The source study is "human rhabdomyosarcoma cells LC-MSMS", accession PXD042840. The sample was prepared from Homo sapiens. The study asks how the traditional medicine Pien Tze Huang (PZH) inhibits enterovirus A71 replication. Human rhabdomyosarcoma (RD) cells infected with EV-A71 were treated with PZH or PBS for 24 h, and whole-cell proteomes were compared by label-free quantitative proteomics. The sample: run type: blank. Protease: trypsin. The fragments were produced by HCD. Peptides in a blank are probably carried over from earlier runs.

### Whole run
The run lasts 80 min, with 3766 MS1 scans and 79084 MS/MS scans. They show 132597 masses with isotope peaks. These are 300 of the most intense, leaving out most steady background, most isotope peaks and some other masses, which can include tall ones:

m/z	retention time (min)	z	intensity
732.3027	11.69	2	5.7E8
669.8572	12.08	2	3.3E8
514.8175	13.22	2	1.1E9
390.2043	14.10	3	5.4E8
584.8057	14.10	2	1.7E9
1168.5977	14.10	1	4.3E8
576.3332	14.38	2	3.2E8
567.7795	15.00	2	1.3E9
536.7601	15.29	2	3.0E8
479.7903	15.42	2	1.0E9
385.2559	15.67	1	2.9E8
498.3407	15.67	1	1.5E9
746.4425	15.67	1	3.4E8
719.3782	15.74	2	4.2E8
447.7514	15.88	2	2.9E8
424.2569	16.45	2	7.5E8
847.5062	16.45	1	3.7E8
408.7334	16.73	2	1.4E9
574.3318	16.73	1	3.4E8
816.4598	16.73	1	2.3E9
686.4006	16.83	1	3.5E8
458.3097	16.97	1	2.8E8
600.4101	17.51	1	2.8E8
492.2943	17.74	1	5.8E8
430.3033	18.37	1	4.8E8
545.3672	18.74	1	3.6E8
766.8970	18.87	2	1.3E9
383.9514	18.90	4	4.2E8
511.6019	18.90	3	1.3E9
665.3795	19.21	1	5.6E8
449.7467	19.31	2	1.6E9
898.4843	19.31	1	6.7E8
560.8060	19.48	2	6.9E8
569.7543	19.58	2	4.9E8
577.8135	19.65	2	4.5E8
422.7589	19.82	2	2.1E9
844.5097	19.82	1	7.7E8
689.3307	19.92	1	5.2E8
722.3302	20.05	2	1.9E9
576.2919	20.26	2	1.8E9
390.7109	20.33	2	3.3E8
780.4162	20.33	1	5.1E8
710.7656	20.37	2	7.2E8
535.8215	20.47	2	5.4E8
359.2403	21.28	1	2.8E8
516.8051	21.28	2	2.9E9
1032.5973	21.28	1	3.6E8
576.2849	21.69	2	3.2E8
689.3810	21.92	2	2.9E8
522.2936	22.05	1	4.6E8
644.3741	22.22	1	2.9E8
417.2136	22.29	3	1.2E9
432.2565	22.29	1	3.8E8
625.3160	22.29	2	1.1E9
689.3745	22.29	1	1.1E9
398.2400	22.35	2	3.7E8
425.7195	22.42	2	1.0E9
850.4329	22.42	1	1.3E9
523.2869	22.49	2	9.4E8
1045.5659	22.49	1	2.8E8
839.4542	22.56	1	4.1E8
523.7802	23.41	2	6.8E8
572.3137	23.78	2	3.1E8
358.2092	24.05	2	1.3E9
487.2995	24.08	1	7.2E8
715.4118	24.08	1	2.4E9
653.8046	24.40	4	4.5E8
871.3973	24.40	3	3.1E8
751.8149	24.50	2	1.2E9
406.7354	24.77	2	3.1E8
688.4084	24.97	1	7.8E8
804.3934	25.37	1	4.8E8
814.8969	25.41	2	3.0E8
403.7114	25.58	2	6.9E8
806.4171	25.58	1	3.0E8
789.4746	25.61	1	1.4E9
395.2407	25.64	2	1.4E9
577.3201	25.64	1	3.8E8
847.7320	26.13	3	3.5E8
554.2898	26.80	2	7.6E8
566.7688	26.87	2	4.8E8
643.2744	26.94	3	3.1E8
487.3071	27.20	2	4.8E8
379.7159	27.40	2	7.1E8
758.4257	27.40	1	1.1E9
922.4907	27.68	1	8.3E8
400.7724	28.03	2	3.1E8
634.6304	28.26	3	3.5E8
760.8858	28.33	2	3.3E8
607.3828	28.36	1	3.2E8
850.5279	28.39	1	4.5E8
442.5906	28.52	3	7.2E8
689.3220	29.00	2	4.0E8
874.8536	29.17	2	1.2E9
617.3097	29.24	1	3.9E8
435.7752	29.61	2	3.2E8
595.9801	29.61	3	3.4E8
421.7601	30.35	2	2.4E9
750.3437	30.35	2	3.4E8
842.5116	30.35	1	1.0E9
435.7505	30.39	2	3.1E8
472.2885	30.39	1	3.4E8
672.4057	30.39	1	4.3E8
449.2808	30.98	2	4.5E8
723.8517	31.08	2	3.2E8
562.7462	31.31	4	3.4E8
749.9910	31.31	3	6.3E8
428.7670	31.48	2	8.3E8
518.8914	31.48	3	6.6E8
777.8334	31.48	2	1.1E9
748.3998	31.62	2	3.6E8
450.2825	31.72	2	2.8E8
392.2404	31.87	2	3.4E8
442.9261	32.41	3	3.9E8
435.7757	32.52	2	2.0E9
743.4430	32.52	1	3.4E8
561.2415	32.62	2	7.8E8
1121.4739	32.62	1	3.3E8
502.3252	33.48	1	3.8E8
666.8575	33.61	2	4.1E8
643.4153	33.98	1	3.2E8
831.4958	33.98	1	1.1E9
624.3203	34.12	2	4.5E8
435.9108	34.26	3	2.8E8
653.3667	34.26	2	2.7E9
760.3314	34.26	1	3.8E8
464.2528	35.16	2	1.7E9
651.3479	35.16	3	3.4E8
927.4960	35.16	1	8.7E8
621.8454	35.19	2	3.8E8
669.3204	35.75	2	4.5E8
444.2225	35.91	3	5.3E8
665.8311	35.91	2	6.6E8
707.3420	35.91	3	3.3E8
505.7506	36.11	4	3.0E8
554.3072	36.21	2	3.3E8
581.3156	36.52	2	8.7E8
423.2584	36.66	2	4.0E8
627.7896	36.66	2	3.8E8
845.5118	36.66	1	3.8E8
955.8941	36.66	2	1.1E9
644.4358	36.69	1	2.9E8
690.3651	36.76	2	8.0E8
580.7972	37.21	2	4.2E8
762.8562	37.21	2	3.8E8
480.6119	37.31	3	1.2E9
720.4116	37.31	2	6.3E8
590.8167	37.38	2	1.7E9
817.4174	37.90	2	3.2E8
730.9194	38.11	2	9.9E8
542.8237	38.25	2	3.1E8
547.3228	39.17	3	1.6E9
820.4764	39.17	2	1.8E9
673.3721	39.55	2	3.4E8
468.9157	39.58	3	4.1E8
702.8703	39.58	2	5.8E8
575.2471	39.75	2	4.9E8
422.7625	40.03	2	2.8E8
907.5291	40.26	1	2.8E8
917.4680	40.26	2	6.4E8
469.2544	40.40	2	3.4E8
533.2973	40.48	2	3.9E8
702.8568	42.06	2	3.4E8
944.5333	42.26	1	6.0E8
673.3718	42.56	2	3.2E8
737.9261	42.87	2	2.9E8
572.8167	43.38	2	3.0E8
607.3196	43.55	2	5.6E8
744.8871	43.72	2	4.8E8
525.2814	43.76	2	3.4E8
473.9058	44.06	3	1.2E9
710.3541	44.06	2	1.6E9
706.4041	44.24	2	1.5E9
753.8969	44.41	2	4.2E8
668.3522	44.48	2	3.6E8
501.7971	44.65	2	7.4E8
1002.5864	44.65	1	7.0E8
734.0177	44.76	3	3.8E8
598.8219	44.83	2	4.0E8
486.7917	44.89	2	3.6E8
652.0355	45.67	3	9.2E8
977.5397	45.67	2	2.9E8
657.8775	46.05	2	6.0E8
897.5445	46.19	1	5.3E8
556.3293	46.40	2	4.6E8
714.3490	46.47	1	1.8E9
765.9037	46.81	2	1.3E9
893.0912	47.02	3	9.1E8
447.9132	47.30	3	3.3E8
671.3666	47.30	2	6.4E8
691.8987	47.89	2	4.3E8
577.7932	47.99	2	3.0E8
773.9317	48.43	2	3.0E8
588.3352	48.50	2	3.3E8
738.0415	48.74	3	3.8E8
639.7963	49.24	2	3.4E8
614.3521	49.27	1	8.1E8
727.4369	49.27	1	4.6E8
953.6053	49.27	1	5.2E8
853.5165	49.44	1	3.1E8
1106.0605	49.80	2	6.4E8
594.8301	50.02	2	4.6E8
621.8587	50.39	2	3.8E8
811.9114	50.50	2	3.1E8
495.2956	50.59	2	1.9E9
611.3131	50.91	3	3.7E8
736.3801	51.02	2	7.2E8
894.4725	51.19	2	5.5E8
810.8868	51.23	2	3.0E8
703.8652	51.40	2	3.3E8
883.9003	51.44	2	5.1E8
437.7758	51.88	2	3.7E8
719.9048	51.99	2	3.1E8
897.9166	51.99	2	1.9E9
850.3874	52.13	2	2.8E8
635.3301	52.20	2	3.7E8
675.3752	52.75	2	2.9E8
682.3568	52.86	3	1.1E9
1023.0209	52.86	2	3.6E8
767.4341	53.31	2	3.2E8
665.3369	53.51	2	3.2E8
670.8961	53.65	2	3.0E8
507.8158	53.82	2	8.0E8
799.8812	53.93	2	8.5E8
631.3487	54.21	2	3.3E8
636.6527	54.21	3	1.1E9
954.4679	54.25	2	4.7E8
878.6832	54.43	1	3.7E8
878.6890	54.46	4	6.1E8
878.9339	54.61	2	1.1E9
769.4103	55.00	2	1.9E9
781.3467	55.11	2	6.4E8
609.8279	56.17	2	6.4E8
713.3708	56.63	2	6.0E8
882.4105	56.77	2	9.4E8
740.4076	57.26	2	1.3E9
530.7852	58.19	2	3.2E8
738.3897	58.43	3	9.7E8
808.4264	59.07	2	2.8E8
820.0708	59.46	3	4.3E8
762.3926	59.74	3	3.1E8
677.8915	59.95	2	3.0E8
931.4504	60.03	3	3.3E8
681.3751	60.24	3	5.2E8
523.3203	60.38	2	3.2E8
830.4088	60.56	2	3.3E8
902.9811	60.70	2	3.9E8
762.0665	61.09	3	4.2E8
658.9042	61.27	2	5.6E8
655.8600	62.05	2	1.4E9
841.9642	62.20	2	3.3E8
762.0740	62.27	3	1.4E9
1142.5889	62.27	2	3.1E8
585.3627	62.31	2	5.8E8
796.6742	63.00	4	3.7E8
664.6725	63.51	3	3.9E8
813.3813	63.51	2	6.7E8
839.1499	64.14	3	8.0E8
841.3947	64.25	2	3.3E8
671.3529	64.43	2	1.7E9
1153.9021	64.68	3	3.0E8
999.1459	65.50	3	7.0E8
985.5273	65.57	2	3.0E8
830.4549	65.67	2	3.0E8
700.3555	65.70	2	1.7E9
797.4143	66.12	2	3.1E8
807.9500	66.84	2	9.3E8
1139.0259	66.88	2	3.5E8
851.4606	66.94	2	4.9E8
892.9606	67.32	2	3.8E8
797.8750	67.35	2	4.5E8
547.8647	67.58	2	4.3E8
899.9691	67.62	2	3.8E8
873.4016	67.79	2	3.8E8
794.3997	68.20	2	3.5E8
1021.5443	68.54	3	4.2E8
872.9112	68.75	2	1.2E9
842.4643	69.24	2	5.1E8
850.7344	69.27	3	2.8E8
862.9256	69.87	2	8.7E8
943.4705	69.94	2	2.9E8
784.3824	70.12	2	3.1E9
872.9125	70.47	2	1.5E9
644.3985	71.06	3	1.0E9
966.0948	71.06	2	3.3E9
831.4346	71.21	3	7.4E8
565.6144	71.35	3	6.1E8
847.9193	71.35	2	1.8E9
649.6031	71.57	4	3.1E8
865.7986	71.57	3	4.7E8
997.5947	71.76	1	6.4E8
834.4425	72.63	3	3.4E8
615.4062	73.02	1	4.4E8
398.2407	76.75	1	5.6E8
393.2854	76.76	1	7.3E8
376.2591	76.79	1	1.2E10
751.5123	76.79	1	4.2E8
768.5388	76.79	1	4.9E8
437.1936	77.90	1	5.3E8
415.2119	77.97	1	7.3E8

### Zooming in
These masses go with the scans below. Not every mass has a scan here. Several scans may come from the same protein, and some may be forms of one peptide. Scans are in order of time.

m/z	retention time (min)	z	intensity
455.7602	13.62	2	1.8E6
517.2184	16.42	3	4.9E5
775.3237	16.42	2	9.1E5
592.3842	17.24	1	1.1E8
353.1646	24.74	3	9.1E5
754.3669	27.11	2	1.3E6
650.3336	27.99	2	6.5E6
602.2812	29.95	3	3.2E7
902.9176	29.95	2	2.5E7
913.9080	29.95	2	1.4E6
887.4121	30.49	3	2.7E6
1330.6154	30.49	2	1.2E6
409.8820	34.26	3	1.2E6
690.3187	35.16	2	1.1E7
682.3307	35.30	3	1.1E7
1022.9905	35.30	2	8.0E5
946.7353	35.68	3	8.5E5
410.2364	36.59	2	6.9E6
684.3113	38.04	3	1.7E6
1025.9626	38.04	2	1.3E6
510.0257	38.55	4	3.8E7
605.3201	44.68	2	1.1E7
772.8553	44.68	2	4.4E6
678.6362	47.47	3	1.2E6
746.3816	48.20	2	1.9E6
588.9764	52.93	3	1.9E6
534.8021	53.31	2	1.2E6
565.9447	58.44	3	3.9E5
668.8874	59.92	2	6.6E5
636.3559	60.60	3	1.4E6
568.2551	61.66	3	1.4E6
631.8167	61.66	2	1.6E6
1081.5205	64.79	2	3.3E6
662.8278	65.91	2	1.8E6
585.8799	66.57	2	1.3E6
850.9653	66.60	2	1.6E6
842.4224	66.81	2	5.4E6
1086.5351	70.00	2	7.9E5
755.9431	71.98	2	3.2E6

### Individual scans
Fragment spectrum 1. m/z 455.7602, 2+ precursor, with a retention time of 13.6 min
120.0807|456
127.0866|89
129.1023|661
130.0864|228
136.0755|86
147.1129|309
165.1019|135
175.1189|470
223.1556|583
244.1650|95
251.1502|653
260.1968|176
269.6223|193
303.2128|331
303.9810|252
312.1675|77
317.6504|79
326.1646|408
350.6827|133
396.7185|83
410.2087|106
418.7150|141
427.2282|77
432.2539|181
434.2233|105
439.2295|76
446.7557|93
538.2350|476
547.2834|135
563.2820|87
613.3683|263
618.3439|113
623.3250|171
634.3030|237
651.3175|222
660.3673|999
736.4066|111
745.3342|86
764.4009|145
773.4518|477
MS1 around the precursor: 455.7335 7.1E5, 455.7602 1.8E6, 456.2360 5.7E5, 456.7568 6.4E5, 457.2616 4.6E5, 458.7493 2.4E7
Interpretation: HLLDEKR (confidence 65%); else HIEEVRK (confidence 30%)
Different peptides fit this precursor.
Peak assignments for the leading candidate:
| m/z | ion |
|---|---|
| 175.1189 | y1 |
| 223.1556 | a2 |
| 251.1502 | b2 |
| 303.2128 | y2 |
| 432.2539 | y3 |
| 446.7557 | precursor-18(2+) |
| 547.2834 | y4 |
| 660.3673 | y5 |
| 773.4518 | y6 |

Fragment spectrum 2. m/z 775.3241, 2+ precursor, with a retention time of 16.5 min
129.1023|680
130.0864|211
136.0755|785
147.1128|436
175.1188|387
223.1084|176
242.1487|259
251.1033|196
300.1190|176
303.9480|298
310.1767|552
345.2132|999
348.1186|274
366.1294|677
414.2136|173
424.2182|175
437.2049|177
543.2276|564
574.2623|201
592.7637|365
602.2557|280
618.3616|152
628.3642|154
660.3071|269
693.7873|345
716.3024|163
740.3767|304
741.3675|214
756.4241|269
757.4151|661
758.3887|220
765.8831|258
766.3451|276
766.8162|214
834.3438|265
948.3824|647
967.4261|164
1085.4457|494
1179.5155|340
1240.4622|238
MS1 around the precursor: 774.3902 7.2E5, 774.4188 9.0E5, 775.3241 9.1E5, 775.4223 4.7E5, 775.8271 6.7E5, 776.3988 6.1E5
Interpretation: YSDVHNC[+57.0215]SYNYK (confidence 99%)
Peak assignments:
| m/z | ion |
|---|---|
| 129.1023 | y1-18 |
| 130.0864 | y1-17 |
| 136.0755 | Y immonium |
| 147.1128 | y1 |
| 223.1084 | a2 |
| 251.1033 | b2 |
| 310.1767 | y2 |
| 348.1186 | b3-18 |
| 366.1294 | b3 |
| 424.2182 | y3 |
| 543.2276 | y8(2+) |
| 574.2623 | a5 |
| 592.7637 | y9(2+) |
| 602.2557 | b5 |
| 693.7873 | y11(2+) |
| 716.3024 | b6 |
| 766.8162 | precursor-17(2+) |
| 834.3438 | y6 |
| 948.3824 | y7 |
| 1085.4457 | y8 |
| 1240.4622 | b10 |

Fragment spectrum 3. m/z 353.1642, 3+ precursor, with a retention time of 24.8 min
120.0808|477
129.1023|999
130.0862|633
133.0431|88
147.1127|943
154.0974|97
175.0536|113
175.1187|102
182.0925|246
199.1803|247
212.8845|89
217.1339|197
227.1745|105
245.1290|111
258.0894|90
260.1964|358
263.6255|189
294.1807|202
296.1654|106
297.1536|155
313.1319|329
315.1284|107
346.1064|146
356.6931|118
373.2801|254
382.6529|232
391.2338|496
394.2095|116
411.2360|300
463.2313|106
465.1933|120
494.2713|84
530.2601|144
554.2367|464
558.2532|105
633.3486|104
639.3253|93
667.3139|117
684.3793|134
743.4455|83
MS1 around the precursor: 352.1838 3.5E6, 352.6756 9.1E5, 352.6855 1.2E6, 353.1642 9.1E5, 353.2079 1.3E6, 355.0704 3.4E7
Interpretation: no confident match

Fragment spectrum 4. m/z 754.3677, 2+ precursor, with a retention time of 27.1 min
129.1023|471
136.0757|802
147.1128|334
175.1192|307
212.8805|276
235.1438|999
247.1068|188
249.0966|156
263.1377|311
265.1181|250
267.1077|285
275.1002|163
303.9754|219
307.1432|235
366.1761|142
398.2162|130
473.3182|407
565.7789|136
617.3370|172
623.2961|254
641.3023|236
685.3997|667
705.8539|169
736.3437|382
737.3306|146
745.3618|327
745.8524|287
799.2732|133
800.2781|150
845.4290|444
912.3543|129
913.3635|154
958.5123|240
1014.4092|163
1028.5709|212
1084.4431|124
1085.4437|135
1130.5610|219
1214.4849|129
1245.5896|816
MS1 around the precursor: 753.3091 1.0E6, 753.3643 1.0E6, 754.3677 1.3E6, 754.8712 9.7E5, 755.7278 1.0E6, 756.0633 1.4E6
Interpretation: YVDGDLC[+57.0215]PDGIRK (confidence 99%)
Peak assignments:
| m/z | ion |
|---|---|
| 129.1023 | y1-18 |
| 136.0757 | Y immonium |
| 147.1128 | y1 |
| 235.1438 | a2 |
| 263.1377 | b2 |
| 473.3182 | y4 |
| 565.7789 | y10(2+) |
| 623.2961 | y11(2+) |
| 685.3997 | y6 |
| 745.3618 | precursor-18(2+) |
| 745.8524 | precursor-17(2+) |
| 845.4290 | y7 |
| 958.5123 | y8 |
| 1130.5610 | y10 |
| 1245.5896 | y11 |

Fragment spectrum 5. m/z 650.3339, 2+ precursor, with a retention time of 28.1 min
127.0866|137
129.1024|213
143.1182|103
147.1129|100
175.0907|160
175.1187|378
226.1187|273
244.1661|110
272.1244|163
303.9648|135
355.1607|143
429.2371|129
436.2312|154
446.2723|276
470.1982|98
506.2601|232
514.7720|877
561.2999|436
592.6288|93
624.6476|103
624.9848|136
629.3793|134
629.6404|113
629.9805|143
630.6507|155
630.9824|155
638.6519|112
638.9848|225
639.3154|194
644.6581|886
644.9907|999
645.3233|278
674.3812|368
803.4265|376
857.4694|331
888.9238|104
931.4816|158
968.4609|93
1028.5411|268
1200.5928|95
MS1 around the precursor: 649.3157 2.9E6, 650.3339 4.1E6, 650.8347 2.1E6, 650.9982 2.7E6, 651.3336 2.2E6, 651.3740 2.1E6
Interpretation: VGDPQELN[+0.9840]GITR (confidence 99%)
Peak assignments:
| m/z | ion |
|---|---|
| 129.1024 | a2 |
| 175.1187 | y1 |
| 226.1187 | PQ internal |
| 272.1244 | b3 |
| 355.1607 | PQE internal |
| 446.2723 | y4 |
| 506.2601 | y9-17(2+) |
| 514.7720 | y9(2+) |
| 561.2999 | y5 |
| 674.3812 | y6 |
| 803.4265 | y7 |
| 931.4816 | y8 |
| 1028.5411 | y9 |
| 1200.5928 | y11 |

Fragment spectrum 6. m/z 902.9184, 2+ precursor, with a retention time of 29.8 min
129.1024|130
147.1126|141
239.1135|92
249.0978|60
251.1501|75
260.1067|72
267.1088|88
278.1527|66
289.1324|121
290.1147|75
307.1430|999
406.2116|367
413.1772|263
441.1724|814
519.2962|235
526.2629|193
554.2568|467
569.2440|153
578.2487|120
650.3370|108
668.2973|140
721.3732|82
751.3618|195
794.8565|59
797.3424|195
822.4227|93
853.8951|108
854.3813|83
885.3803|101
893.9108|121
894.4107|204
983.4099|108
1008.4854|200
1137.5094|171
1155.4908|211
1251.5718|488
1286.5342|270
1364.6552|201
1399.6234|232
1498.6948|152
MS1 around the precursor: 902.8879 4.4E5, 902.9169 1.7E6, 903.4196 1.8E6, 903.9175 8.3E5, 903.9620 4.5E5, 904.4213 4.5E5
Interpretation: SSEHINEGETAMLVC[+57.0215]K (confidence 99%)
Peak assignments:
| m/z | ion |
|---|---|
| 129.1024 | y1-18 |
| 147.1126 | y1 |
| 239.1135 | EH-28 internal |
| 249.0978 | EH-18 internal |
| 251.1501 | HI internal |
| 260.1067 | VC[+57.0215] internal |
| 267.1088 | EH internal |
| 289.1324 | y2-18 |
| 290.1147 | y2-17 |
| 307.1430 | y2 |
| 406.2116 | y3 |
| 413.1772 | a4 |
| 441.1724 | b4 |
| 519.2962 | y4 |
| 526.2629 | a5 |
| 554.2568 | b5 |
| 569.2440 | b11-18(2+) |
| 578.2487 | b11(2+) |
| 650.3370 | y5 |
| 668.2973 | b6 |
| 721.3732 | y6 |
| 751.3618 | y13(2+) |
| 797.3424 | b7 |
| 822.4227 | y7 |
| 893.9108 | precursor-18(2+) |
| 894.4107 | precursor-18(2+) iso1 |
| 983.4099 | b9 |
| 1008.4854 | y9 |
| 1155.4908 | b11 |
| 1251.5718 | y11 |
| 1286.5342 | b12 |
| 1364.6552 | y12 |
| 1399.6234 | b13 |
| 1498.6948 | b14 |

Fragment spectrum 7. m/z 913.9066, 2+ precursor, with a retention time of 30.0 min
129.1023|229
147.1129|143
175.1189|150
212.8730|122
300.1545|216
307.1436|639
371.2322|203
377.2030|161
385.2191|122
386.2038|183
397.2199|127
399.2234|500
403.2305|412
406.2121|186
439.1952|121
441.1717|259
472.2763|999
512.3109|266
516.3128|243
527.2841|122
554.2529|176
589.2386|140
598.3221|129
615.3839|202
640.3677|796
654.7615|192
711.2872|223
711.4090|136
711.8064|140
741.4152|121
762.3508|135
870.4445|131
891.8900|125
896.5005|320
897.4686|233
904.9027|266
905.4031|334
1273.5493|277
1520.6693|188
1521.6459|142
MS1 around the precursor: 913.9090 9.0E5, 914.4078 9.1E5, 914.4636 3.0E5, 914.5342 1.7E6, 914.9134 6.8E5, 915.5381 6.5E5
Against scan 6, this peptide measures about 21.98 Da heavier. Shared peaks include that scan's b4, b5, y1, y2 and y3. Moved by the same mass, divided by the ion's charge: scan 6's b11(2+) to 589.2386, b14 to 1520.6693, y11 to 1273.5493, y13(2+) to 762.3508.
Interpretation: SSEHINEGETAMLVC[+57.0215]K and a sodium ion in place of a proton (+21.982 Da), position not fixed by the fragments (confidence 90%)
Peak assignments:
| m/z | ion |
|---|---|
| 129.1023 | y1-18 |
| 147.1129 | y1 |
| 307.1436 | y2 |
| 406.2121 | y3 |
| 441.1717 | b4 |
| 554.2529 | b5 |
| 589.2386 | b11(2+) |
| 654.7615 | b12(2+) |
| 762.3508 | y13(2+) |
| 904.9027 | precursor-18(2+) |
| 905.4031 | precursor-17(2+) |
| 1273.5493 | y11 |
| 1520.6693 | b14 |

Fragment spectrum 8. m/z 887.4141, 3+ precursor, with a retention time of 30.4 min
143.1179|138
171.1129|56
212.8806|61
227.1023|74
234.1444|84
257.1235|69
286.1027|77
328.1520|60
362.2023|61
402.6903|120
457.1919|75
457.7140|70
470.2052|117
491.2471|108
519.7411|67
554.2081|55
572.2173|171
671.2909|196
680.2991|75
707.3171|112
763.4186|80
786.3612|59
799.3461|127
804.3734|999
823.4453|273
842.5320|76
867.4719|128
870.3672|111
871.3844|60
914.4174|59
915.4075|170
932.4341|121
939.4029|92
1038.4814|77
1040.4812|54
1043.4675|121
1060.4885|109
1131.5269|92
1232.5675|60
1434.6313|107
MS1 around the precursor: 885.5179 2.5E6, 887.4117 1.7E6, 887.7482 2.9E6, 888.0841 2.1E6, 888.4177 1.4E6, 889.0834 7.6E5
Interpretation: AVPETEDVQASVSDTAQQPSEEQSK (confidence 99%)
Peak assignments:
| m/z | ion |
|---|---|
| 143.1179 | a2 |
| 171.1129 | b2 |
| 227.1023 | PE internal |
| 234.1444 | y2 |
| 257.1235 | QQ internal |
| 328.1520 | PET internal |
| 362.2023 | y3 |
| 402.6903 | y7(2+) |
| 457.1919 | PETE internal |
| 457.7140 | y8-18(2+) |
| 491.2471 | y4 |
| 572.2173 | PETED internal |
| 671.2909 | PETEDV internal |
| 707.3171 | y6 |
| 786.3612 | y7-18 |
| 804.3734 | y7 |
| 914.4174 | y8-18 |
| 915.4075 | y8-17 |
| 932.4341 | y8 |
| 1040.4812 | b10 |
| 1043.4675 | y9-17 |
| 1060.4885 | y9 |
| 1131.5269 | y10 |
| 1232.5675 | y11 |
| 1434.6313 | y13 |

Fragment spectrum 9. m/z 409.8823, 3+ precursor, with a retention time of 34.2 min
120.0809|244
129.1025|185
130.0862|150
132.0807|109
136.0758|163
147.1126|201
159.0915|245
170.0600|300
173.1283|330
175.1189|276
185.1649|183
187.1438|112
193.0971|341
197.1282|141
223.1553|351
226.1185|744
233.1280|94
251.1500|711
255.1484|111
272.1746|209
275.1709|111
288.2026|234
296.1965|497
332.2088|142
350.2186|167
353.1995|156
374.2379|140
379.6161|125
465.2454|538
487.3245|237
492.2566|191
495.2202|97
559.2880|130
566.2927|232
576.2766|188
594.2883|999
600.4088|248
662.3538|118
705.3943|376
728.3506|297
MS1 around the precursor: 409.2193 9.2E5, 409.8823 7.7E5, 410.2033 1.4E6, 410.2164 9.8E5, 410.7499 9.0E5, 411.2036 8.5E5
Interpretation: WITVGNC[+57.0215]LHK (confidence 60%)
Peak assignments:
| m/z | ion |
|---|---|
| 129.1025 | y1-18 |
| 130.0862 | y1-17 |
| 147.1126 | y1 |
| 159.0915 | W immonium |
| 272.1746 | a2 |
| 728.3506 | y6 |

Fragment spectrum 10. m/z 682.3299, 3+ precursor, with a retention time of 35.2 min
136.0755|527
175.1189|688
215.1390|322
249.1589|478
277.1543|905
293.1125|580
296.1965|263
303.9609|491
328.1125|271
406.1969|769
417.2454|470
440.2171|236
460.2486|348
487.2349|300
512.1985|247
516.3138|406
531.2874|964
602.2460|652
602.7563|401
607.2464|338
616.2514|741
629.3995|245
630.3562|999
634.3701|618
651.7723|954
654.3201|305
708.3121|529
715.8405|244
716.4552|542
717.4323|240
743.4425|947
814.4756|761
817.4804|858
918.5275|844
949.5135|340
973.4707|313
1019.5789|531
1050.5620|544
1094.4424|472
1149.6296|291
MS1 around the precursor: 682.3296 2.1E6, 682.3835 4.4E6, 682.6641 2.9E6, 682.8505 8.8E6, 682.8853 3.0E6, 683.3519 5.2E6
Interpretation: DDGTSDRPYSHALVAGIDR (confidence 90%)
Peak assignments:
| m/z | ion |
|---|---|
| 136.0755 | Y immonium |
| 175.1189 | y1 |
| 460.2486 | y4 |
| 531.2874 | y5 |
| 607.2464 | b11-18(2+) |
| 616.2514 | b11(2+) |
| 630.3562 | y6 |
| 651.7723 | b12(2+) |
| 708.3121 | b13(2+) |
| 743.4425 | y7 |
| 814.4756 | y8 |
| 1094.4424 | b10 |

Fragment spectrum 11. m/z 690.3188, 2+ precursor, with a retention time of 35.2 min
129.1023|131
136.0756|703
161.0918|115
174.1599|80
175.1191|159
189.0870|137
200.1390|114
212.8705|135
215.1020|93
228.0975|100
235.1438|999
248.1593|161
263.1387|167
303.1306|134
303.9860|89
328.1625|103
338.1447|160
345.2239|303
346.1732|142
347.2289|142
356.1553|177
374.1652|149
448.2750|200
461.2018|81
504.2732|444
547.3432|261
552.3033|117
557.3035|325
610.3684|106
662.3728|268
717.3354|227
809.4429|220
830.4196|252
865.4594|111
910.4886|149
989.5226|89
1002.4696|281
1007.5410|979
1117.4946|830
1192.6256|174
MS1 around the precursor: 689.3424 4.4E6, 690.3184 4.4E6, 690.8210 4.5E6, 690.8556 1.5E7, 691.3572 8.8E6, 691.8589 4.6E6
Relative to scan 4, the neutral mass is about 128.10 Da lighter. Recurring here: that scan's b2. Shifted by that mass: scan 4's y4 to 345.2239 (y3 here), y6 to 557.3035 (y5 here), y7 to 717.3354 (y6 here), y8 to 830.4196 (y7 here), y10 to 1002.4696 (y9 here).
Interpretation: YVDGDLC[+57.0215]PDGIR (confidence 99%)
Peak assignments:
| m/z | ion |
|---|---|
| 136.0756 | Y immonium |
| 175.1191 | y1 |
| 215.1020 | VD internal |
| 235.1438 | a2 |
| 263.1387 | b2 |
| 345.2239 | y3 |
| 557.3035 | y5 |
| 717.3354 | y6 |
| 830.4196 | y7 |
| 1002.4696 | y9 |
| 1117.4946 | y10 |

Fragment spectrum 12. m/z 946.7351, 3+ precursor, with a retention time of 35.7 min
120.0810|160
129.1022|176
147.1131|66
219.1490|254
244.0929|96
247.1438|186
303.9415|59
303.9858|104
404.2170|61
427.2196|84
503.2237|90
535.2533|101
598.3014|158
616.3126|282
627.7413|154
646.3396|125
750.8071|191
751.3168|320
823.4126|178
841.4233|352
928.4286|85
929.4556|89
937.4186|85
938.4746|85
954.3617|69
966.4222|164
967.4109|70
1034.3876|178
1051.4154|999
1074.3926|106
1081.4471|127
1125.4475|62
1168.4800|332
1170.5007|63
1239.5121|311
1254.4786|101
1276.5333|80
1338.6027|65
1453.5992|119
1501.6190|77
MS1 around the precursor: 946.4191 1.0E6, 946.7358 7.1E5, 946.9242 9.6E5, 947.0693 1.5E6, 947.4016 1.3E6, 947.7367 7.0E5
Interpretation: FVEN[+0.9840]GC[+57.0215]HDNPTLDVASDSQSEMQEK (confidence 75%); else FVENGC[+57.0215]HDN[+0.9840]PTLDVASDSQSEMQEK (confidence 15%)
These differ only in where the modification sits.
Peak assignments for the leading candidate:
| m/z | ion |
|---|---|
| 120.0810 | F immonium |
| 129.1022 | y1-18 |
| 147.1131 | y1 |
| 219.1490 | a2 |
| 247.1438 | b2 |
| 404.2170 | y3 |
| 427.2196 | PTLD internal |
| 535.2533 | y4 |
| 627.7413 | b11-18(2+) |
| 750.8071 | b13(2+) |
| 966.4222 | y8 |
| 1074.3926 | b9 |
| 1081.4471 | y9 |
| 1168.4800 | y10 |
| 1239.5121 | y11 |
| 1254.4786 | b11-18 |
| 1338.6027 | y12 |
| 1453.5992 | y13 |

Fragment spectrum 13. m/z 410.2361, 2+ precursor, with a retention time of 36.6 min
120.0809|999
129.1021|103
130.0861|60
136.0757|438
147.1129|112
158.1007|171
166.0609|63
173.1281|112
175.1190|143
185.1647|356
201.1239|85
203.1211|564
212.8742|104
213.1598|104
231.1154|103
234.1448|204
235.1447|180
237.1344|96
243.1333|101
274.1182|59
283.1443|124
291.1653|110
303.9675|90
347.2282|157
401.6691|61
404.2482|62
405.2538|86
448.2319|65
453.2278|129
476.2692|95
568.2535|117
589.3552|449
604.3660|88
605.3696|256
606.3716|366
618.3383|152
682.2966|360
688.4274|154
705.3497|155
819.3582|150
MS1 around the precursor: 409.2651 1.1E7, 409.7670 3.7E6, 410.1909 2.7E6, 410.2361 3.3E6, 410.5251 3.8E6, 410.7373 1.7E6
Interpretation: MLVELSK (confidence 45%); else MVLQ[+0.9840]LSK (confidence 40%)
Different peptides fit this precursor.
Peak assignments for the leading candidate:
| m/z | ion |
|---|---|
| 129.1021 | y1-18 |
| 130.0861 | y1-17 |
| 147.1129 | y1 |
| 234.1448 | y2 |
| 347.2282 | y3 |
| 476.2692 | y4 |
| 688.4274 | y6 |

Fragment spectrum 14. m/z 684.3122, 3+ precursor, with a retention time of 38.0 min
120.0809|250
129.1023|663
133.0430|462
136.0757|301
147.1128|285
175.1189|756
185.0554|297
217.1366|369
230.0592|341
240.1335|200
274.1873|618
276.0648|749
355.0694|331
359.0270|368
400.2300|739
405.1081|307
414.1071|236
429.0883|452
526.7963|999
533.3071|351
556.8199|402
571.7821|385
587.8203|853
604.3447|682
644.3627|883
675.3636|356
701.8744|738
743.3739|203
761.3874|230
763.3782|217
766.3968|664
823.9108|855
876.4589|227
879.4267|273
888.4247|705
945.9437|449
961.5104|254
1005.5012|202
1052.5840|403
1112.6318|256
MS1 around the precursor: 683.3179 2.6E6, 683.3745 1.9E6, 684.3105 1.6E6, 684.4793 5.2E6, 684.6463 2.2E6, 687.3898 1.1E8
Interpretation: C[+57.0215]DEDEDIGRPQVFSEVR (confidence 99%)
Peak assignments:
| m/z | ion |
|---|---|
| 120.0809 | F immonium |
| 133.0430 | a1 |
| 175.1189 | y1 |
| 274.1873 | y2 |
| 276.0648 | b2 |
| 405.1081 | b3 |
| 587.8203 | y10(2+) |
| 644.3627 | y11(2+) |
| 701.8744 | y12(2+) |
| 766.3968 | y13(2+) |
| 823.9108 | y14(2+) |
| 879.4267 | y15-18(2+) |
| 888.4247 | y15(2+) |
| 945.9437 | y16(2+) |
| 961.5104 | y8 |

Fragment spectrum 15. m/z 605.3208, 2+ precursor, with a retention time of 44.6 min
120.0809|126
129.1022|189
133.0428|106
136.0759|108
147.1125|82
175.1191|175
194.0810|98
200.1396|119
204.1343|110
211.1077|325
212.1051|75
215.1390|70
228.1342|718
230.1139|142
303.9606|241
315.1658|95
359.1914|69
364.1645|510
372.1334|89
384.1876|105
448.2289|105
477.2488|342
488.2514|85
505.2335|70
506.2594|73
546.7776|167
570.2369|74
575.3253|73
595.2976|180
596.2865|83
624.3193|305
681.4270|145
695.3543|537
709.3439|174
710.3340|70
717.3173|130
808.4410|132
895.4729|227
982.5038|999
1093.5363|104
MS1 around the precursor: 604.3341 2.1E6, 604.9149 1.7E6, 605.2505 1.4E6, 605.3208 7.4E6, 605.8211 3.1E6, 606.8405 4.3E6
Interpretation: VQSSIAFLC[+57.0215]GK (confidence 99%)
Peak assignments:
| m/z | ion |
|---|---|
| 120.0809 | F immonium |
| 129.1022 | y1-18 |
| 133.0428 | C(cam) immonium |
| 147.1125 | y1 |
| 200.1396 | a2 |
| 204.1343 | y2 |
| 211.1077 | b2-17 |
| 228.1342 | b2 |
| 315.1658 | b3 |
| 359.1914 | SSIA internal |
| 364.1645 | y3 |
| 384.1876 | b4-18 |
| 477.2488 | y4 |
| 546.7776 | y10-18(2+) |
| 624.3193 | y5 |
| 695.3543 | y6 |
| 808.4410 | y7 |
| 895.4729 | y8 |
| 982.5038 | y9 |
| 1093.5363 | y10-17 |

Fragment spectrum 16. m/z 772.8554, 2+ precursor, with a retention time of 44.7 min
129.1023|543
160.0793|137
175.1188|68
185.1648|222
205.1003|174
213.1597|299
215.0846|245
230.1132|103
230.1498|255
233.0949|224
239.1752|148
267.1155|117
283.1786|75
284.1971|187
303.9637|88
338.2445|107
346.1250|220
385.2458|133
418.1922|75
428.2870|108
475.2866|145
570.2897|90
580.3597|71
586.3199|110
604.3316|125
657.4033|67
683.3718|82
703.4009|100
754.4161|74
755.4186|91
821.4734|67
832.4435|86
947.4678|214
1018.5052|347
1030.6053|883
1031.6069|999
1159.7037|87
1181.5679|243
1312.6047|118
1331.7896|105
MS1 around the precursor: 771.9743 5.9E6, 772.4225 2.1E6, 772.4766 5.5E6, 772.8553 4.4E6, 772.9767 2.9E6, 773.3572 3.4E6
Interpretation: MTMYADEVESQLK (confidence 99%)
Peak assignments:
| m/z | ion |
|---|---|
| 129.1023 | y1-18 |
| 205.1003 | a2 |
| 215.0846 | b2-18 |
| 233.0949 | b2 |
| 346.1250 | b3-18 |
| 475.2866 | y4 |
| 586.3199 | y5-18 |
| 604.3316 | y5 |
| 703.4009 | y6 |
| 832.4435 | y7 |
| 947.4678 | y8 |
| 1018.5052 | y9 |
| 1181.5679 | y10 |
| 1312.6047 | y11 |

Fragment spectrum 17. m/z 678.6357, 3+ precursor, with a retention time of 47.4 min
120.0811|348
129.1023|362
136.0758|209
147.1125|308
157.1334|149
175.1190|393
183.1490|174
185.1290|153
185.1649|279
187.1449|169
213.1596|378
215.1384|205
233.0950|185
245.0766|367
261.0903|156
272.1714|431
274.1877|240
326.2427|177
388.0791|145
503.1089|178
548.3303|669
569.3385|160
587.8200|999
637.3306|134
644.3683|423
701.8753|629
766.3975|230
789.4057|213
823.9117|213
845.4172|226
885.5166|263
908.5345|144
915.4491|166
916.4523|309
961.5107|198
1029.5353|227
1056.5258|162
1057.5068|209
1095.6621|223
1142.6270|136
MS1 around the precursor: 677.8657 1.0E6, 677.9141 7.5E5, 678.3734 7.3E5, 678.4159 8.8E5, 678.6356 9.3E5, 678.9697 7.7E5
Relative to scan 14, this peptide measures about 17.03 Da lighter. Shared peaks include that scan's y1, y2, y8, y10(2+), y11(2+), y12(2+), y13(2+) and y14(2+). Moved by the same mass: scan 14's b3 to 388.0791.
Interpretation: C[+39.9949]DEDEDIGRPQVFSEVR (confidence 70%)
Peak assignments:
| m/z | ion |
|---|---|
| 120.0811 | F immonium |
| 175.1190 | y1 |
| 274.1877 | y2 |
| 388.0791 | b3 |
| 503.1089 | b4 |
| 587.8200 | y10(2+) |
| 637.3306 | y5 |
| 644.3683 | y11(2+) |
| 701.8753 | y12(2+) |
| 766.3975 | y13(2+) |
| 823.9117 | y14(2+) |
| 961.5107 | y8 |

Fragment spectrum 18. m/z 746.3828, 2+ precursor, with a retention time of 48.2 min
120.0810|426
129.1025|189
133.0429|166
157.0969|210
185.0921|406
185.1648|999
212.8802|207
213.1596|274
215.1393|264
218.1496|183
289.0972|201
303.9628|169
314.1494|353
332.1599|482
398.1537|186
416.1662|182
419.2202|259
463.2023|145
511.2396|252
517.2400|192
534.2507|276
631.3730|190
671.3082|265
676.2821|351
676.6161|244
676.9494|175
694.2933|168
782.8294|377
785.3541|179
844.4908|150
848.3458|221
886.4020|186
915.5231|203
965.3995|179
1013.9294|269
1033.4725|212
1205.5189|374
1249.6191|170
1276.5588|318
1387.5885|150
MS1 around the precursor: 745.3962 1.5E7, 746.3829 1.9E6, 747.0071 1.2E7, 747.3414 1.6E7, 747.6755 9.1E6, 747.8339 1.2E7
Interpretation: ELSSC[+57.0215]ANVLELTR (confidence 90%)
Peak assignments:
| m/z | ion |
|---|---|
| 133.0429 | C(cam) immonium |
| 215.1393 | a2 |
| 631.3730 | y5 |
| 844.4908 | y7 |
| 915.5231 | y8 |
| 1249.6191 | y11 |

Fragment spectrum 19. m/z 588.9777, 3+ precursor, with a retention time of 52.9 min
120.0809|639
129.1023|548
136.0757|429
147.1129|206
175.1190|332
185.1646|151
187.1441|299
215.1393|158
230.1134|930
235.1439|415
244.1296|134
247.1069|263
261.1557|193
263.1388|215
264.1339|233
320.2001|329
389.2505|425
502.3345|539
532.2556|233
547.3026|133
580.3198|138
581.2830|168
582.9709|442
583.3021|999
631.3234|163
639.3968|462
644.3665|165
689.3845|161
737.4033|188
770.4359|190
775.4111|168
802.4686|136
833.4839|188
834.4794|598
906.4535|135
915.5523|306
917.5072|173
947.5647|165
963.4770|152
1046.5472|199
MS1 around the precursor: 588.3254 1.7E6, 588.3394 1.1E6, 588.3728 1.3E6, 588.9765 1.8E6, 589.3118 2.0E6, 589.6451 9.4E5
Interpretation: QYADKLEFMHILTR (confidence 99%)
Peak assignments:
| m/z | ion |
|---|---|
| 120.0809 | F immonium |
| 136.0757 | Y immonium |
| 175.1190 | y1 |
| 187.1441 | LT-28 internal |
| 215.1393 | LT internal |
| 244.1296 | DK internal |
| 264.1339 | a2 |
| 320.2001 | y5(2+) |
| 389.2505 | y3 |
| 502.3345 | y4 |
| 580.3198 | y9(2+) |
| 582.9709 | precursor-18(3+) |
| 583.3021 | precursor-17(3+) |
| 639.3968 | y5 |
| 644.3665 | y10(2+) |
| 737.4033 | y12(2+) |
| 770.4359 | y6 |
| 917.5072 | y7 |
| 1046.5472 | y8 |
Further peaks fit a co-eluting peptide: VDGMDILC[+57.0215]VR (2+), giving y4 547.3026, y6 775.4111, y7 906.4535, y8 963.4770

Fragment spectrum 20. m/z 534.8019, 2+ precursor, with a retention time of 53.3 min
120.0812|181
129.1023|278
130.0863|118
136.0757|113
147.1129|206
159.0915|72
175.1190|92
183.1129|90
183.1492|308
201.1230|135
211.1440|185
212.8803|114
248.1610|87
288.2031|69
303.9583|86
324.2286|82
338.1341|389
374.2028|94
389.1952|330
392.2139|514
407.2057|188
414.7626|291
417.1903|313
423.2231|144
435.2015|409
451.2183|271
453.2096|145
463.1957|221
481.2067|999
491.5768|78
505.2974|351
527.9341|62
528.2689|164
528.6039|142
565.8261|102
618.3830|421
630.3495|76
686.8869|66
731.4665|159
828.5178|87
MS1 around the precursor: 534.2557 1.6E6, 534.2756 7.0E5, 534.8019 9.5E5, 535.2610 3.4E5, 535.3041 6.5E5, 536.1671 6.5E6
Interpretation: [-17.0265]-QEPLLIGSTK (confidence 99%)
Peak assignments:
| m/z | ion |
|---|---|
| 129.1023 | y1-18 |
| 130.0863 | y1-17 |
| 147.1129 | y1 |
| 248.1610 | y2 |
| 324.2286 | PLL internal |
| 338.1341 | b3 |
| 374.2028 | y4-18 |
| 392.2139 | y4 |
| 414.7626 | y8(2+) |
| 423.2231 | a4 |
| 451.2183 | b4 |
| 505.2974 | y5 |
| 618.3830 | y6 |
| 731.4665 | y7 |
| 828.5178 | y8 |

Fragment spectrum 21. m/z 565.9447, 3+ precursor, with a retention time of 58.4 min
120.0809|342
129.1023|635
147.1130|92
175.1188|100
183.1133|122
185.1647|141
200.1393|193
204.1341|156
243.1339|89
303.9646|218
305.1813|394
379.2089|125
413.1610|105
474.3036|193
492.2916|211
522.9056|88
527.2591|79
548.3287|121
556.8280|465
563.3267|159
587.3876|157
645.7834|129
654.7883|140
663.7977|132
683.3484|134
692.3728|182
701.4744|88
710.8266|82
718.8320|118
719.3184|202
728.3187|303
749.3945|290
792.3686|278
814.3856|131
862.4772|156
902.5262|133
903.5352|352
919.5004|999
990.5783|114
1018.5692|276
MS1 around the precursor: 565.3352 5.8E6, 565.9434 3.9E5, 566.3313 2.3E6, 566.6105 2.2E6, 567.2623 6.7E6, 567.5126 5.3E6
Interpretation: unknown

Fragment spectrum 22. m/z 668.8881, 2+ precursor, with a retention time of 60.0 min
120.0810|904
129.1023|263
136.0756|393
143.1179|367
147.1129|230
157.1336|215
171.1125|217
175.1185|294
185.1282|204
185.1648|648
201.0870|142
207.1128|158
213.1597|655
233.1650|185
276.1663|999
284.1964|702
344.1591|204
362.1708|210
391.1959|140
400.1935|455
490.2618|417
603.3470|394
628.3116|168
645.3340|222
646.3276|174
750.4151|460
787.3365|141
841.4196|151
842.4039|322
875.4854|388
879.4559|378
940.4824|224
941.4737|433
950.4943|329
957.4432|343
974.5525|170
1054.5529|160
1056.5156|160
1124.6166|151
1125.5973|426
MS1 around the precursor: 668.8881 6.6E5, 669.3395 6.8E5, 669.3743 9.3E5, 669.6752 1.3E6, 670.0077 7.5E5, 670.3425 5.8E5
Interpretation: LVAIVD[-18.0106]VIDQNR (confidence 85%)
Peak assignments:
| m/z | ion |
|---|---|
| 175.1185 | y1 |
| 185.1648 | a2 |
| 213.1597 | b2 |
| 284.1964 | b3 |
| 400.1935 | y3-17 |
| 628.3116 | y5-17 |
| 645.3340 | y5 |
| 841.4196 | y7 |
| 940.4824 | y8 |
| 1124.6166 | y10 |

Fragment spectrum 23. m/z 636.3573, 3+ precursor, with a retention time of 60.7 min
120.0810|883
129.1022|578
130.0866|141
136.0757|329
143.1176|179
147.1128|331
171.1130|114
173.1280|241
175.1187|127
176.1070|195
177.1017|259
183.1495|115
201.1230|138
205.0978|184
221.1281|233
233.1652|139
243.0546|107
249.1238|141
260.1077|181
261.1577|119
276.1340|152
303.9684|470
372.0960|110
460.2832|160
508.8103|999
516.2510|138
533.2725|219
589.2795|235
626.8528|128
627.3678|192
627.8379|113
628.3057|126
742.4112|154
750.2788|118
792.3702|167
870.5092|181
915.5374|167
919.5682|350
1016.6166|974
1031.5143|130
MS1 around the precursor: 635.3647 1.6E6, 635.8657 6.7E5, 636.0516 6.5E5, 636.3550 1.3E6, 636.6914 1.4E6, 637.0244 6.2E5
Interpretation: FTGNIMQVPPLYSALKK (confidence 90%)
Peak assignments:
| m/z | ion |
|---|---|
| 120.0810 | F immonium |
| 129.1022 | y1-18 |
| 130.0866 | y1-17 |
| 136.0757 | Y immonium |
| 147.1128 | y1 |
| 221.1281 | a2 |
| 249.1238 | b2 |
| 260.1077 | MQ internal |
| 460.2832 | y8(2+) |
| 508.8103 | y9(2+) |
| 516.2510 | b5-17 |
| 533.2725 | b5 |
| 792.3702 | b7 |
| 919.5682 | y8 |
| 1016.6166 | y9 |

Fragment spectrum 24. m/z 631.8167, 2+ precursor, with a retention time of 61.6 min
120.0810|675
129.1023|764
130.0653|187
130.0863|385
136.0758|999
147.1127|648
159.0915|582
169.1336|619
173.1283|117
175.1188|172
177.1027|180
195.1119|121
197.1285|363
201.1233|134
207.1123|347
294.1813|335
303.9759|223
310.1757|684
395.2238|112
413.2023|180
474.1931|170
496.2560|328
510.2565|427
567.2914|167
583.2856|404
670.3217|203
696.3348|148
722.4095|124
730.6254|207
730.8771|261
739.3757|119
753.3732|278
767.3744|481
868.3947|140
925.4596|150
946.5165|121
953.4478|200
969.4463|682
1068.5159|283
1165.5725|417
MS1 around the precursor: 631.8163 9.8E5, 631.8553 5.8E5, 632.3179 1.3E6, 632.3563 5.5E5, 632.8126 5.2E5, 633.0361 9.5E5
Interpretation: PPVTDWAWYK (confidence 99%)
Peak assignments:
| m/z | ion |
|---|---|
| 129.1023 | y1-18 |
| 130.0863 | y1-17 |
| 136.0758 | Y immonium |
| 147.1127 | y1 |
| 159.0915 | W immonium |
| 169.1336 | PV-28 internal |
| 173.1283 | VT-28 internal |
| 177.1027 | b2-18 |
| 195.1119 | b2 |
| 197.1285 | PV internal |
| 201.1233 | VT internal |
| 294.1813 | b3 |
| 310.1757 | y2 |
| 395.2238 | b4 |
| 413.2023 | PVTD internal |
| 496.2560 | y3 |
| 510.2565 | b5 |
| 567.2914 | y4 |
| 583.2856 | y9(2+) |
| 670.3217 | PVTDWA internal |
| 696.3348 | b6 |
| 739.3757 | a7 |
| 753.3732 | y5 |
| 767.3744 | b7 |
| 868.3947 | y6 |
| 925.4596 | a8 |
| 953.4478 | b8 |
| 969.4463 | y7 |
| 1068.5159 | y8 |
| 1165.5725 | y9 |

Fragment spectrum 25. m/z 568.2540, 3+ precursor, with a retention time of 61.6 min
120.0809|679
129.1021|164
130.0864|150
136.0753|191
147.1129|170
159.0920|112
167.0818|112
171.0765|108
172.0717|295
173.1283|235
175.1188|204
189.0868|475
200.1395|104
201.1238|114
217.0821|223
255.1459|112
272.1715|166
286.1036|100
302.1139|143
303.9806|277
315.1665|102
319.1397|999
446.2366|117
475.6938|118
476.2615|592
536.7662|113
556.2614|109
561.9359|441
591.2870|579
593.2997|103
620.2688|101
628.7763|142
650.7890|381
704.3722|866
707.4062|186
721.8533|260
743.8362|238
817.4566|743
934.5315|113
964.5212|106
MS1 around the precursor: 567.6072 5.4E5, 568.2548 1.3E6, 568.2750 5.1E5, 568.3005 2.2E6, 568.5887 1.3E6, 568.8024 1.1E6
Interpretation: SESVPPVTDWAWYK plus a calcium ion in place of two protons (+37.947 Da), site not determined (confidence 40%)
Peak assignments:
| m/z | ion |
|---|---|
| 129.1021 | y1-18 |
| 130.0864 | y1-17 |
| 136.0753 | Y immonium |
| 147.1129 | y1 |
| 159.0920 | W immonium |
| 189.0868 | a2 |
| 217.0821 | b2 |
| 286.1036 | b3-18 |
| 650.7890 | y10(2+) |
| 743.8362 | y12(2+) |

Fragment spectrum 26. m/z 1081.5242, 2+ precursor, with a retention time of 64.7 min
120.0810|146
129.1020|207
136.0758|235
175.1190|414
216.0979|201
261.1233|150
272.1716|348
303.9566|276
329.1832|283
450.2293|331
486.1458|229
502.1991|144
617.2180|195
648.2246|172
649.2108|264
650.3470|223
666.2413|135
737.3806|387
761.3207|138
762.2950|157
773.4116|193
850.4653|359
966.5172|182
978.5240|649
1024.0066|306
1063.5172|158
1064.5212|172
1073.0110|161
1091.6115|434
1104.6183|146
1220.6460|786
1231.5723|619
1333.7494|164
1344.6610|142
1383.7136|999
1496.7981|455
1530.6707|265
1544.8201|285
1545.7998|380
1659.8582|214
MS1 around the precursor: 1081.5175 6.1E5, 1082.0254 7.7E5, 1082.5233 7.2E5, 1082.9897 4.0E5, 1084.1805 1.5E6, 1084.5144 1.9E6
Interpretation: TN[+0.9840]GDNYLYEIQLSSITSSR (confidence 80%); else TNGDN[+0.9840]YLYEIQLSSITSSR (confidence 15%)
These differ only in where the modification sits.
Peak assignments for the leading candidate:
| m/z | ion |
|---|---|
| 136.0758 | Y immonium |
| 175.1190 | y1 |
| 329.1832 | QLS internal |
| 450.2293 | y4 |
| 486.1458 | b5-17 |
| 648.2246 | b6-18 |
| 649.2108 | b6-17 |
| 650.3470 | y6 |
| 666.2413 | b6 |
| 737.3806 | y7 |
| 762.2950 | b7-17 |
| 850.4653 | y8 |
| 978.5240 | y9 |
| 1073.0110 | precursor-17(2+) |
| 1091.6115 | y10 |
| 1220.6460 | y11 |
| 1383.7136 | y12 |
| 1496.7981 | y13 |
| 1659.8582 | y14 |

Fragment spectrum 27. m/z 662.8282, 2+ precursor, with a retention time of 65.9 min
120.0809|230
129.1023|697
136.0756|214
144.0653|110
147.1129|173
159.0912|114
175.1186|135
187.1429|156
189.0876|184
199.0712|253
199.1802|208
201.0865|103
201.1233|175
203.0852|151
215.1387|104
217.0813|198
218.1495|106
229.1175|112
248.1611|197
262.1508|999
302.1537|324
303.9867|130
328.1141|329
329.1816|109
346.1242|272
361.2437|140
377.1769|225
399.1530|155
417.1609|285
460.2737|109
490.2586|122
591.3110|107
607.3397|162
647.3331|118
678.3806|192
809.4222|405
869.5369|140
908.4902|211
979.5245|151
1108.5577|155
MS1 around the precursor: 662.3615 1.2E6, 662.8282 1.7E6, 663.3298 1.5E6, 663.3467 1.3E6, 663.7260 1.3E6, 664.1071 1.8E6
Interpretation: DTEAVMAFLEAK (confidence 99%)
Peak assignments:
| m/z | ion |
|---|---|
| 120.0809 | F immonium |
| 129.1023 | y1-18 |
| 147.1129 | y1 |
| 189.0876 | a2 |
| 199.0712 | b2-18 |
| 201.0865 | EA internal |
| 201.1233 | y2-17 |
| 203.0852 | MA internal |
| 217.0813 | b2 |
| 218.1495 | y2 |
| 302.1537 | AVM internal |
| 328.1141 | b3-18 |
| 329.1816 | y3-18 |
| 346.1242 | b3 |
| 399.1530 | b4-18 |
| 417.1609 | b4 |
| 460.2737 | y4 |
| 607.3397 | y5 |
| 678.3806 | y6 |
| 809.4222 | y7 |
| 908.4902 | y8 |
| 979.5245 | y9 |
| 1108.5577 | y10 |

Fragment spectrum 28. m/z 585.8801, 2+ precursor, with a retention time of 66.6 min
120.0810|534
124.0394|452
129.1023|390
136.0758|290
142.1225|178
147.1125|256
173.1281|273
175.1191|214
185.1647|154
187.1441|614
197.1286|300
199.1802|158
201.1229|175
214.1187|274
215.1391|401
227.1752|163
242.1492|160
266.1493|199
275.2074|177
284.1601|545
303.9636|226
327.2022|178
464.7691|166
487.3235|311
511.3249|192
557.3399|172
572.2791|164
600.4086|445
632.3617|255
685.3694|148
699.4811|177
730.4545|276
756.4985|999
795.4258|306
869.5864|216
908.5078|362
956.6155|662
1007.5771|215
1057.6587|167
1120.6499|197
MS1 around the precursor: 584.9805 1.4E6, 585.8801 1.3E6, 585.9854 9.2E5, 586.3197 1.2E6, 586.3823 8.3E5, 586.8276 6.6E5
Interpretation: LTSLGVIGALVK (confidence 99%)
Peak assignments:
| m/z | ion |
|---|---|
| 129.1023 | y1-18 |
| 147.1125 | y1 |
| 173.1281 | SL-28 internal |
| 187.1441 | a2 |
| 197.1286 | b2-18 |
| 201.1229 | SL internal |
| 215.1391 | b2 |
| 242.1492 | IGA internal |
| 284.1601 | b3-18 |
| 327.2022 | GVIG internal |
| 487.3235 | y5 |
| 600.4086 | y6 |
| 699.4811 | y7 |
| 756.4985 | y8 |
| 869.5864 | y9 |
| 956.6155 | y10 |
| 1057.6587 | y11 |
Further peaks fit a co-eluting peptide: GM[+15.9949]GGAFVLVLYDEIKK (3+), giving y2 275.2074, y5 632.3617, y6 795.4258, y7 908.5078, y8 1007.5771

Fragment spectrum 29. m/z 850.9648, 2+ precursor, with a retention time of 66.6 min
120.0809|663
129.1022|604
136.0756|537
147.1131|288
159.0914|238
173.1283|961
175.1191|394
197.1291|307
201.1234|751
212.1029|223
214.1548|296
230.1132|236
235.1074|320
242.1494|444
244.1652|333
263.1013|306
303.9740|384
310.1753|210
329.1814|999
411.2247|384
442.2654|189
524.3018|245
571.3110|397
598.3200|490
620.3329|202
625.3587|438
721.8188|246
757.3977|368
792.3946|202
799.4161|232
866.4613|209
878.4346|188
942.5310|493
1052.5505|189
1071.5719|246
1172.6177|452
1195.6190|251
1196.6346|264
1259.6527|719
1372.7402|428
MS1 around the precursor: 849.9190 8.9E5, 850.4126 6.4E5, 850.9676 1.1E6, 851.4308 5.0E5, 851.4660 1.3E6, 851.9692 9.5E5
Interpretation: SLQLSTEGFITLTYK (confidence 99%)
Peak assignments:
| m/z | ion |
|---|---|
| 120.0809 | F immonium |
| 129.1022 | y1-18 |
| 136.0756 | Y immonium |
| 147.1131 | y1 |
| 173.1283 | a2 |
| 201.1234 | b2 |
| 214.1548 | LQ-28 internal |
| 242.1494 | LQ internal |
| 310.1753 | y2 |
| 329.1814 | b3 |
| 411.2247 | y3 |
| 442.2654 | b4 |
| 524.3018 | y4 |
| 625.3587 | y5 |
| 942.5310 | y8 |
| 1071.5719 | y9 |
| 1172.6177 | y10 |
| 1259.6527 | y11 |
| 1372.7402 | y12 |

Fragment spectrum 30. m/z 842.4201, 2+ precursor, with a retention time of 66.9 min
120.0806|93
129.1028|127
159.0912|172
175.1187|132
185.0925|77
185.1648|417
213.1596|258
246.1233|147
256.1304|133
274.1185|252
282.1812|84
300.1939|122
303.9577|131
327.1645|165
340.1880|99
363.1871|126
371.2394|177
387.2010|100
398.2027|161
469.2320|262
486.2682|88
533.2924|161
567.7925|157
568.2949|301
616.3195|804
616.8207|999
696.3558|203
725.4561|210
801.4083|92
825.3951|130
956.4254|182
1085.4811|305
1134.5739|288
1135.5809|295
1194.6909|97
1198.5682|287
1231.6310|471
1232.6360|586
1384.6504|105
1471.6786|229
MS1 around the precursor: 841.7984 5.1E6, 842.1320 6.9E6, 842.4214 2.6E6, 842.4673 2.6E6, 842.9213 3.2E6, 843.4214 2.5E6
Interpretation: IVSWLEMEYGLSEK (confidence 99%)
Peak assignments:
| m/z | ion |
|---|---|
| 129.1028 | y1-18 |
| 159.0912 | W immonium |
| 185.1648 | a2 |
| 213.1596 | b2 |
| 282.1812 | b3-18 |
| 300.1939 | b3 |
| 363.1871 | y3 |
| 387.2010 | SWL internal |
| 486.2682 | b4 |
| 533.2924 | y5 |
| 696.3558 | y6 |
| 825.3951 | y7 |
| 956.4254 | y8 |
| 1085.4811 | y9 |
| 1198.5682 | y10 |
| 1384.6504 | y11 |
| 1471.6786 | y12 |

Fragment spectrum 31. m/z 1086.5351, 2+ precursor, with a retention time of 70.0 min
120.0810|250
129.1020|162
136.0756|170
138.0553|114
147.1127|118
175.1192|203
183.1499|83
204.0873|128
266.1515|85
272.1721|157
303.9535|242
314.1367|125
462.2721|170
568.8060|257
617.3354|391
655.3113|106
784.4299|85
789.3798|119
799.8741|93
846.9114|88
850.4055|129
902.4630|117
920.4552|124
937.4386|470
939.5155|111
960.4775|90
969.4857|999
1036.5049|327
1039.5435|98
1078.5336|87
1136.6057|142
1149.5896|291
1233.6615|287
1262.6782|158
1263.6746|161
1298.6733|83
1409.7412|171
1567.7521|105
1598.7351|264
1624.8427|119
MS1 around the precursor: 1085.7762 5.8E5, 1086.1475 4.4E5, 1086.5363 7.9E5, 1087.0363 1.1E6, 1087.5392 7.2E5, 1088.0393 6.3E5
Interpretation: FSPN[+0.9840]TSQFLLVSSWDTSVR (confidence 95%)
Peak assignments:
| m/z | ion |
|---|---|
| 120.0810 | F immonium |
| 175.1192 | y1 |
| 314.1367 | PN[+0.9840]T internal |
| 462.2721 | y4 |
| 850.4055 | y7 |
| 937.4386 | y8 |
| 960.4775 | y17-18(2+) |
| 969.4857 | y17(2+) |
| 1036.5049 | y9 |
| 1149.5896 | y10 |
| 1262.6782 | y11 |
| 1263.6746 | y11 iso1 |
| 1409.7412 | y12 |
| 1624.8427 | y14 |

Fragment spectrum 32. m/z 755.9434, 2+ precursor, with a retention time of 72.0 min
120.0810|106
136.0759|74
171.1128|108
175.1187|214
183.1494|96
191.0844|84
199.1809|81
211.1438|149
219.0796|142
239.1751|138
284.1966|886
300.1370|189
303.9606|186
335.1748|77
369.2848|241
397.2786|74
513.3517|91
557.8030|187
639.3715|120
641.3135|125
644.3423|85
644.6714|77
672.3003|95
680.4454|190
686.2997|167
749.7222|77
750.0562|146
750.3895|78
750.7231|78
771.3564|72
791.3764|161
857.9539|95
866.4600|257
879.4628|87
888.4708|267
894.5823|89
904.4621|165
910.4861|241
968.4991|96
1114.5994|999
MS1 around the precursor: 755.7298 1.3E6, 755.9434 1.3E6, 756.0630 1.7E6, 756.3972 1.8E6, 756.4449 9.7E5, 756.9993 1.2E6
Interpretation: LGLIPLISDDIVDK (confidence 90%)
Peak assignments:
| m/z | ion |
|---|---|
| 171.1128 | b2 |
| 284.1966 | b3 |
| 369.2848 | a4 |
| 397.2786 | b4 |
| 557.8030 | y10(2+) |
| 641.3135 | PLISDD internal |
| 791.3764 | y7 |
| 904.4621 | y8 |
| 1114.5994 | y10 |

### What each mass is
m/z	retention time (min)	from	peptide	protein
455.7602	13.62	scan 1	HLLDEKR (uncertain)	NCBP3, if the peptide is right
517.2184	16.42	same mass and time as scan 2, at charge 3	YSDVHNC[+57.0215]SYNYK	ZFAND6
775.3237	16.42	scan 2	YSDVHNC[+57.0215]SYNYK	ZFAND6
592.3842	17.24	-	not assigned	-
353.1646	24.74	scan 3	not assigned	-
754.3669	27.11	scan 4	YVDGDLC[+57.0215]PDGIRK	IGF2R
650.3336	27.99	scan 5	VGDPQELN[+0.9840]GITR	FASN
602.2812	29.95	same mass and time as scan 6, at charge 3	SSEHINEGETAMLVC[+57.0215]K	BSG
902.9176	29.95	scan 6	SSEHINEGETAMLVC[+57.0215]K	BSG
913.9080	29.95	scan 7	SSEHINEGETAMLVC[+57.0215]K, carrying a sodium ion in place of a proton (+21.982 Da) at an undetermined site	BSG
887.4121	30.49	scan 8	AVPETEDVQASVSDTAQQPSEEQSK	ZFAND6
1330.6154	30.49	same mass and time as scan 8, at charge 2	AVPETEDVQASVSDTAQQPSEEQSK	ZFAND6
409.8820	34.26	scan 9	WITVGNC[+57.0215]LHK (uncertain)	TMEM11, if the peptide is right
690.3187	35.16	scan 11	YVDGDLC[+57.0215]PDGIR	IGF2R
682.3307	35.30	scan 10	DDGTSDRPYSHALVAGIDR	RPL27
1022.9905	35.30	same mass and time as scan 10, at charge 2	DDGTSDRPYSHALVAGIDR	RPL27
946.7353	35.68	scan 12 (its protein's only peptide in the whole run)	FVEN[+0.9840]GC[+57.0215]HDNPTLDVASDSQSEMQEK (site uncertain)	PODXL2 (rests on one peptide)
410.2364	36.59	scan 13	MLVELSK (only a guess)	-
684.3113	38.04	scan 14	C[+57.0215]DEDEDIGRPQVFSEVR	IGF2R
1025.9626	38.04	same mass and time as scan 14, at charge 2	C[+57.0215]DEDEDIGRPQVFSEVR	IGF2R
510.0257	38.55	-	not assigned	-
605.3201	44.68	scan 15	VQSSIAFLC[+57.0215]GK	IGF2R
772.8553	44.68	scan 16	MTMYADEVESQLK	NCBP3
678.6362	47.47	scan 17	C[+39.9949]DEDEDIGRPQVFSEVR (uncertain)	IGF2R, if the peptide is right
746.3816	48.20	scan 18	ELSSC[+57.0215]ANVLELTR	TRUB1
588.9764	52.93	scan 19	QYADKLEFMHILTR	CASP3
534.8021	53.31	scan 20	[-17.0265]-QEPLLIGSTK	FASN
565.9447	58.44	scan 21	not assigned	-
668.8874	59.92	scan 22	LVAIVD[-18.0106]VIDQNR	RPL14
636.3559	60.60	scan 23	FTGNIMQVPPLYSALKK	TRUB1
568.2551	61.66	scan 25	SESVPPVTDWAWYK plus a calcium ion in place of two protons (+37.947 Da), site not determined (only a guess)	BSG, if the peptide is right
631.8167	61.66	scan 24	PPVTDWAWYK	BSG
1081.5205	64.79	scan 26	TN[+0.9840]GDNYLYEIQLSSITSSR (site uncertain)	IGF2R
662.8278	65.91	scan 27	DTEAVMAFLEAK	CEP170
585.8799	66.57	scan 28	LTSLGVIGALVK	CNOT9
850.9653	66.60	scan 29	SLQLSTEGFITLTYK	IGF2R
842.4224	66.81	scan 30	IVSWLEMEYGLSEK	FKBP5
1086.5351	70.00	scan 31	FSPN[+0.9840]TSQFLLVSSWDTSVR	BUB3
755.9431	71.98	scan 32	LGLIPLISDDIVDK	POLR2C

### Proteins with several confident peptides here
- Scans 2 and 8: 2 peptides of AN1-type zinc finger protein 6 (ZFAND6, Q6FIF0). These scans cover residues 113-137 and 175-186 of its 208 residues.
- Scans 4, 11, 14, 15, 26 and 29: 6 peptides of Cation-independent mannose-6-phosphate receptor (IGF2R, P11717). These scans cover residues 126-136, 1010-1024, 1455-1467, 1957-1973 and 2166-2184 of its 2491 residues. Scan 17 may belong here too.
- Scans 5 and 20: 2 peptides of Fatty acid synthase (FASN, P49327). These scans cover residues 299-310 and 317-326 of its 2511 residues.
- Scans 6, 7 and 24: 2 peptides of Basigin (BSG, P35613). These scans cover residues 228-243 and 248-257 of its 385 residues. Scan 25 may belong here too.
- Scans 18 and 23: 2 peptides of Pseudouridylate synthase TRUB1 (TRUB1, Q8WWH5). These scans cover residues 189-205 and 265-277 of its 349 residues.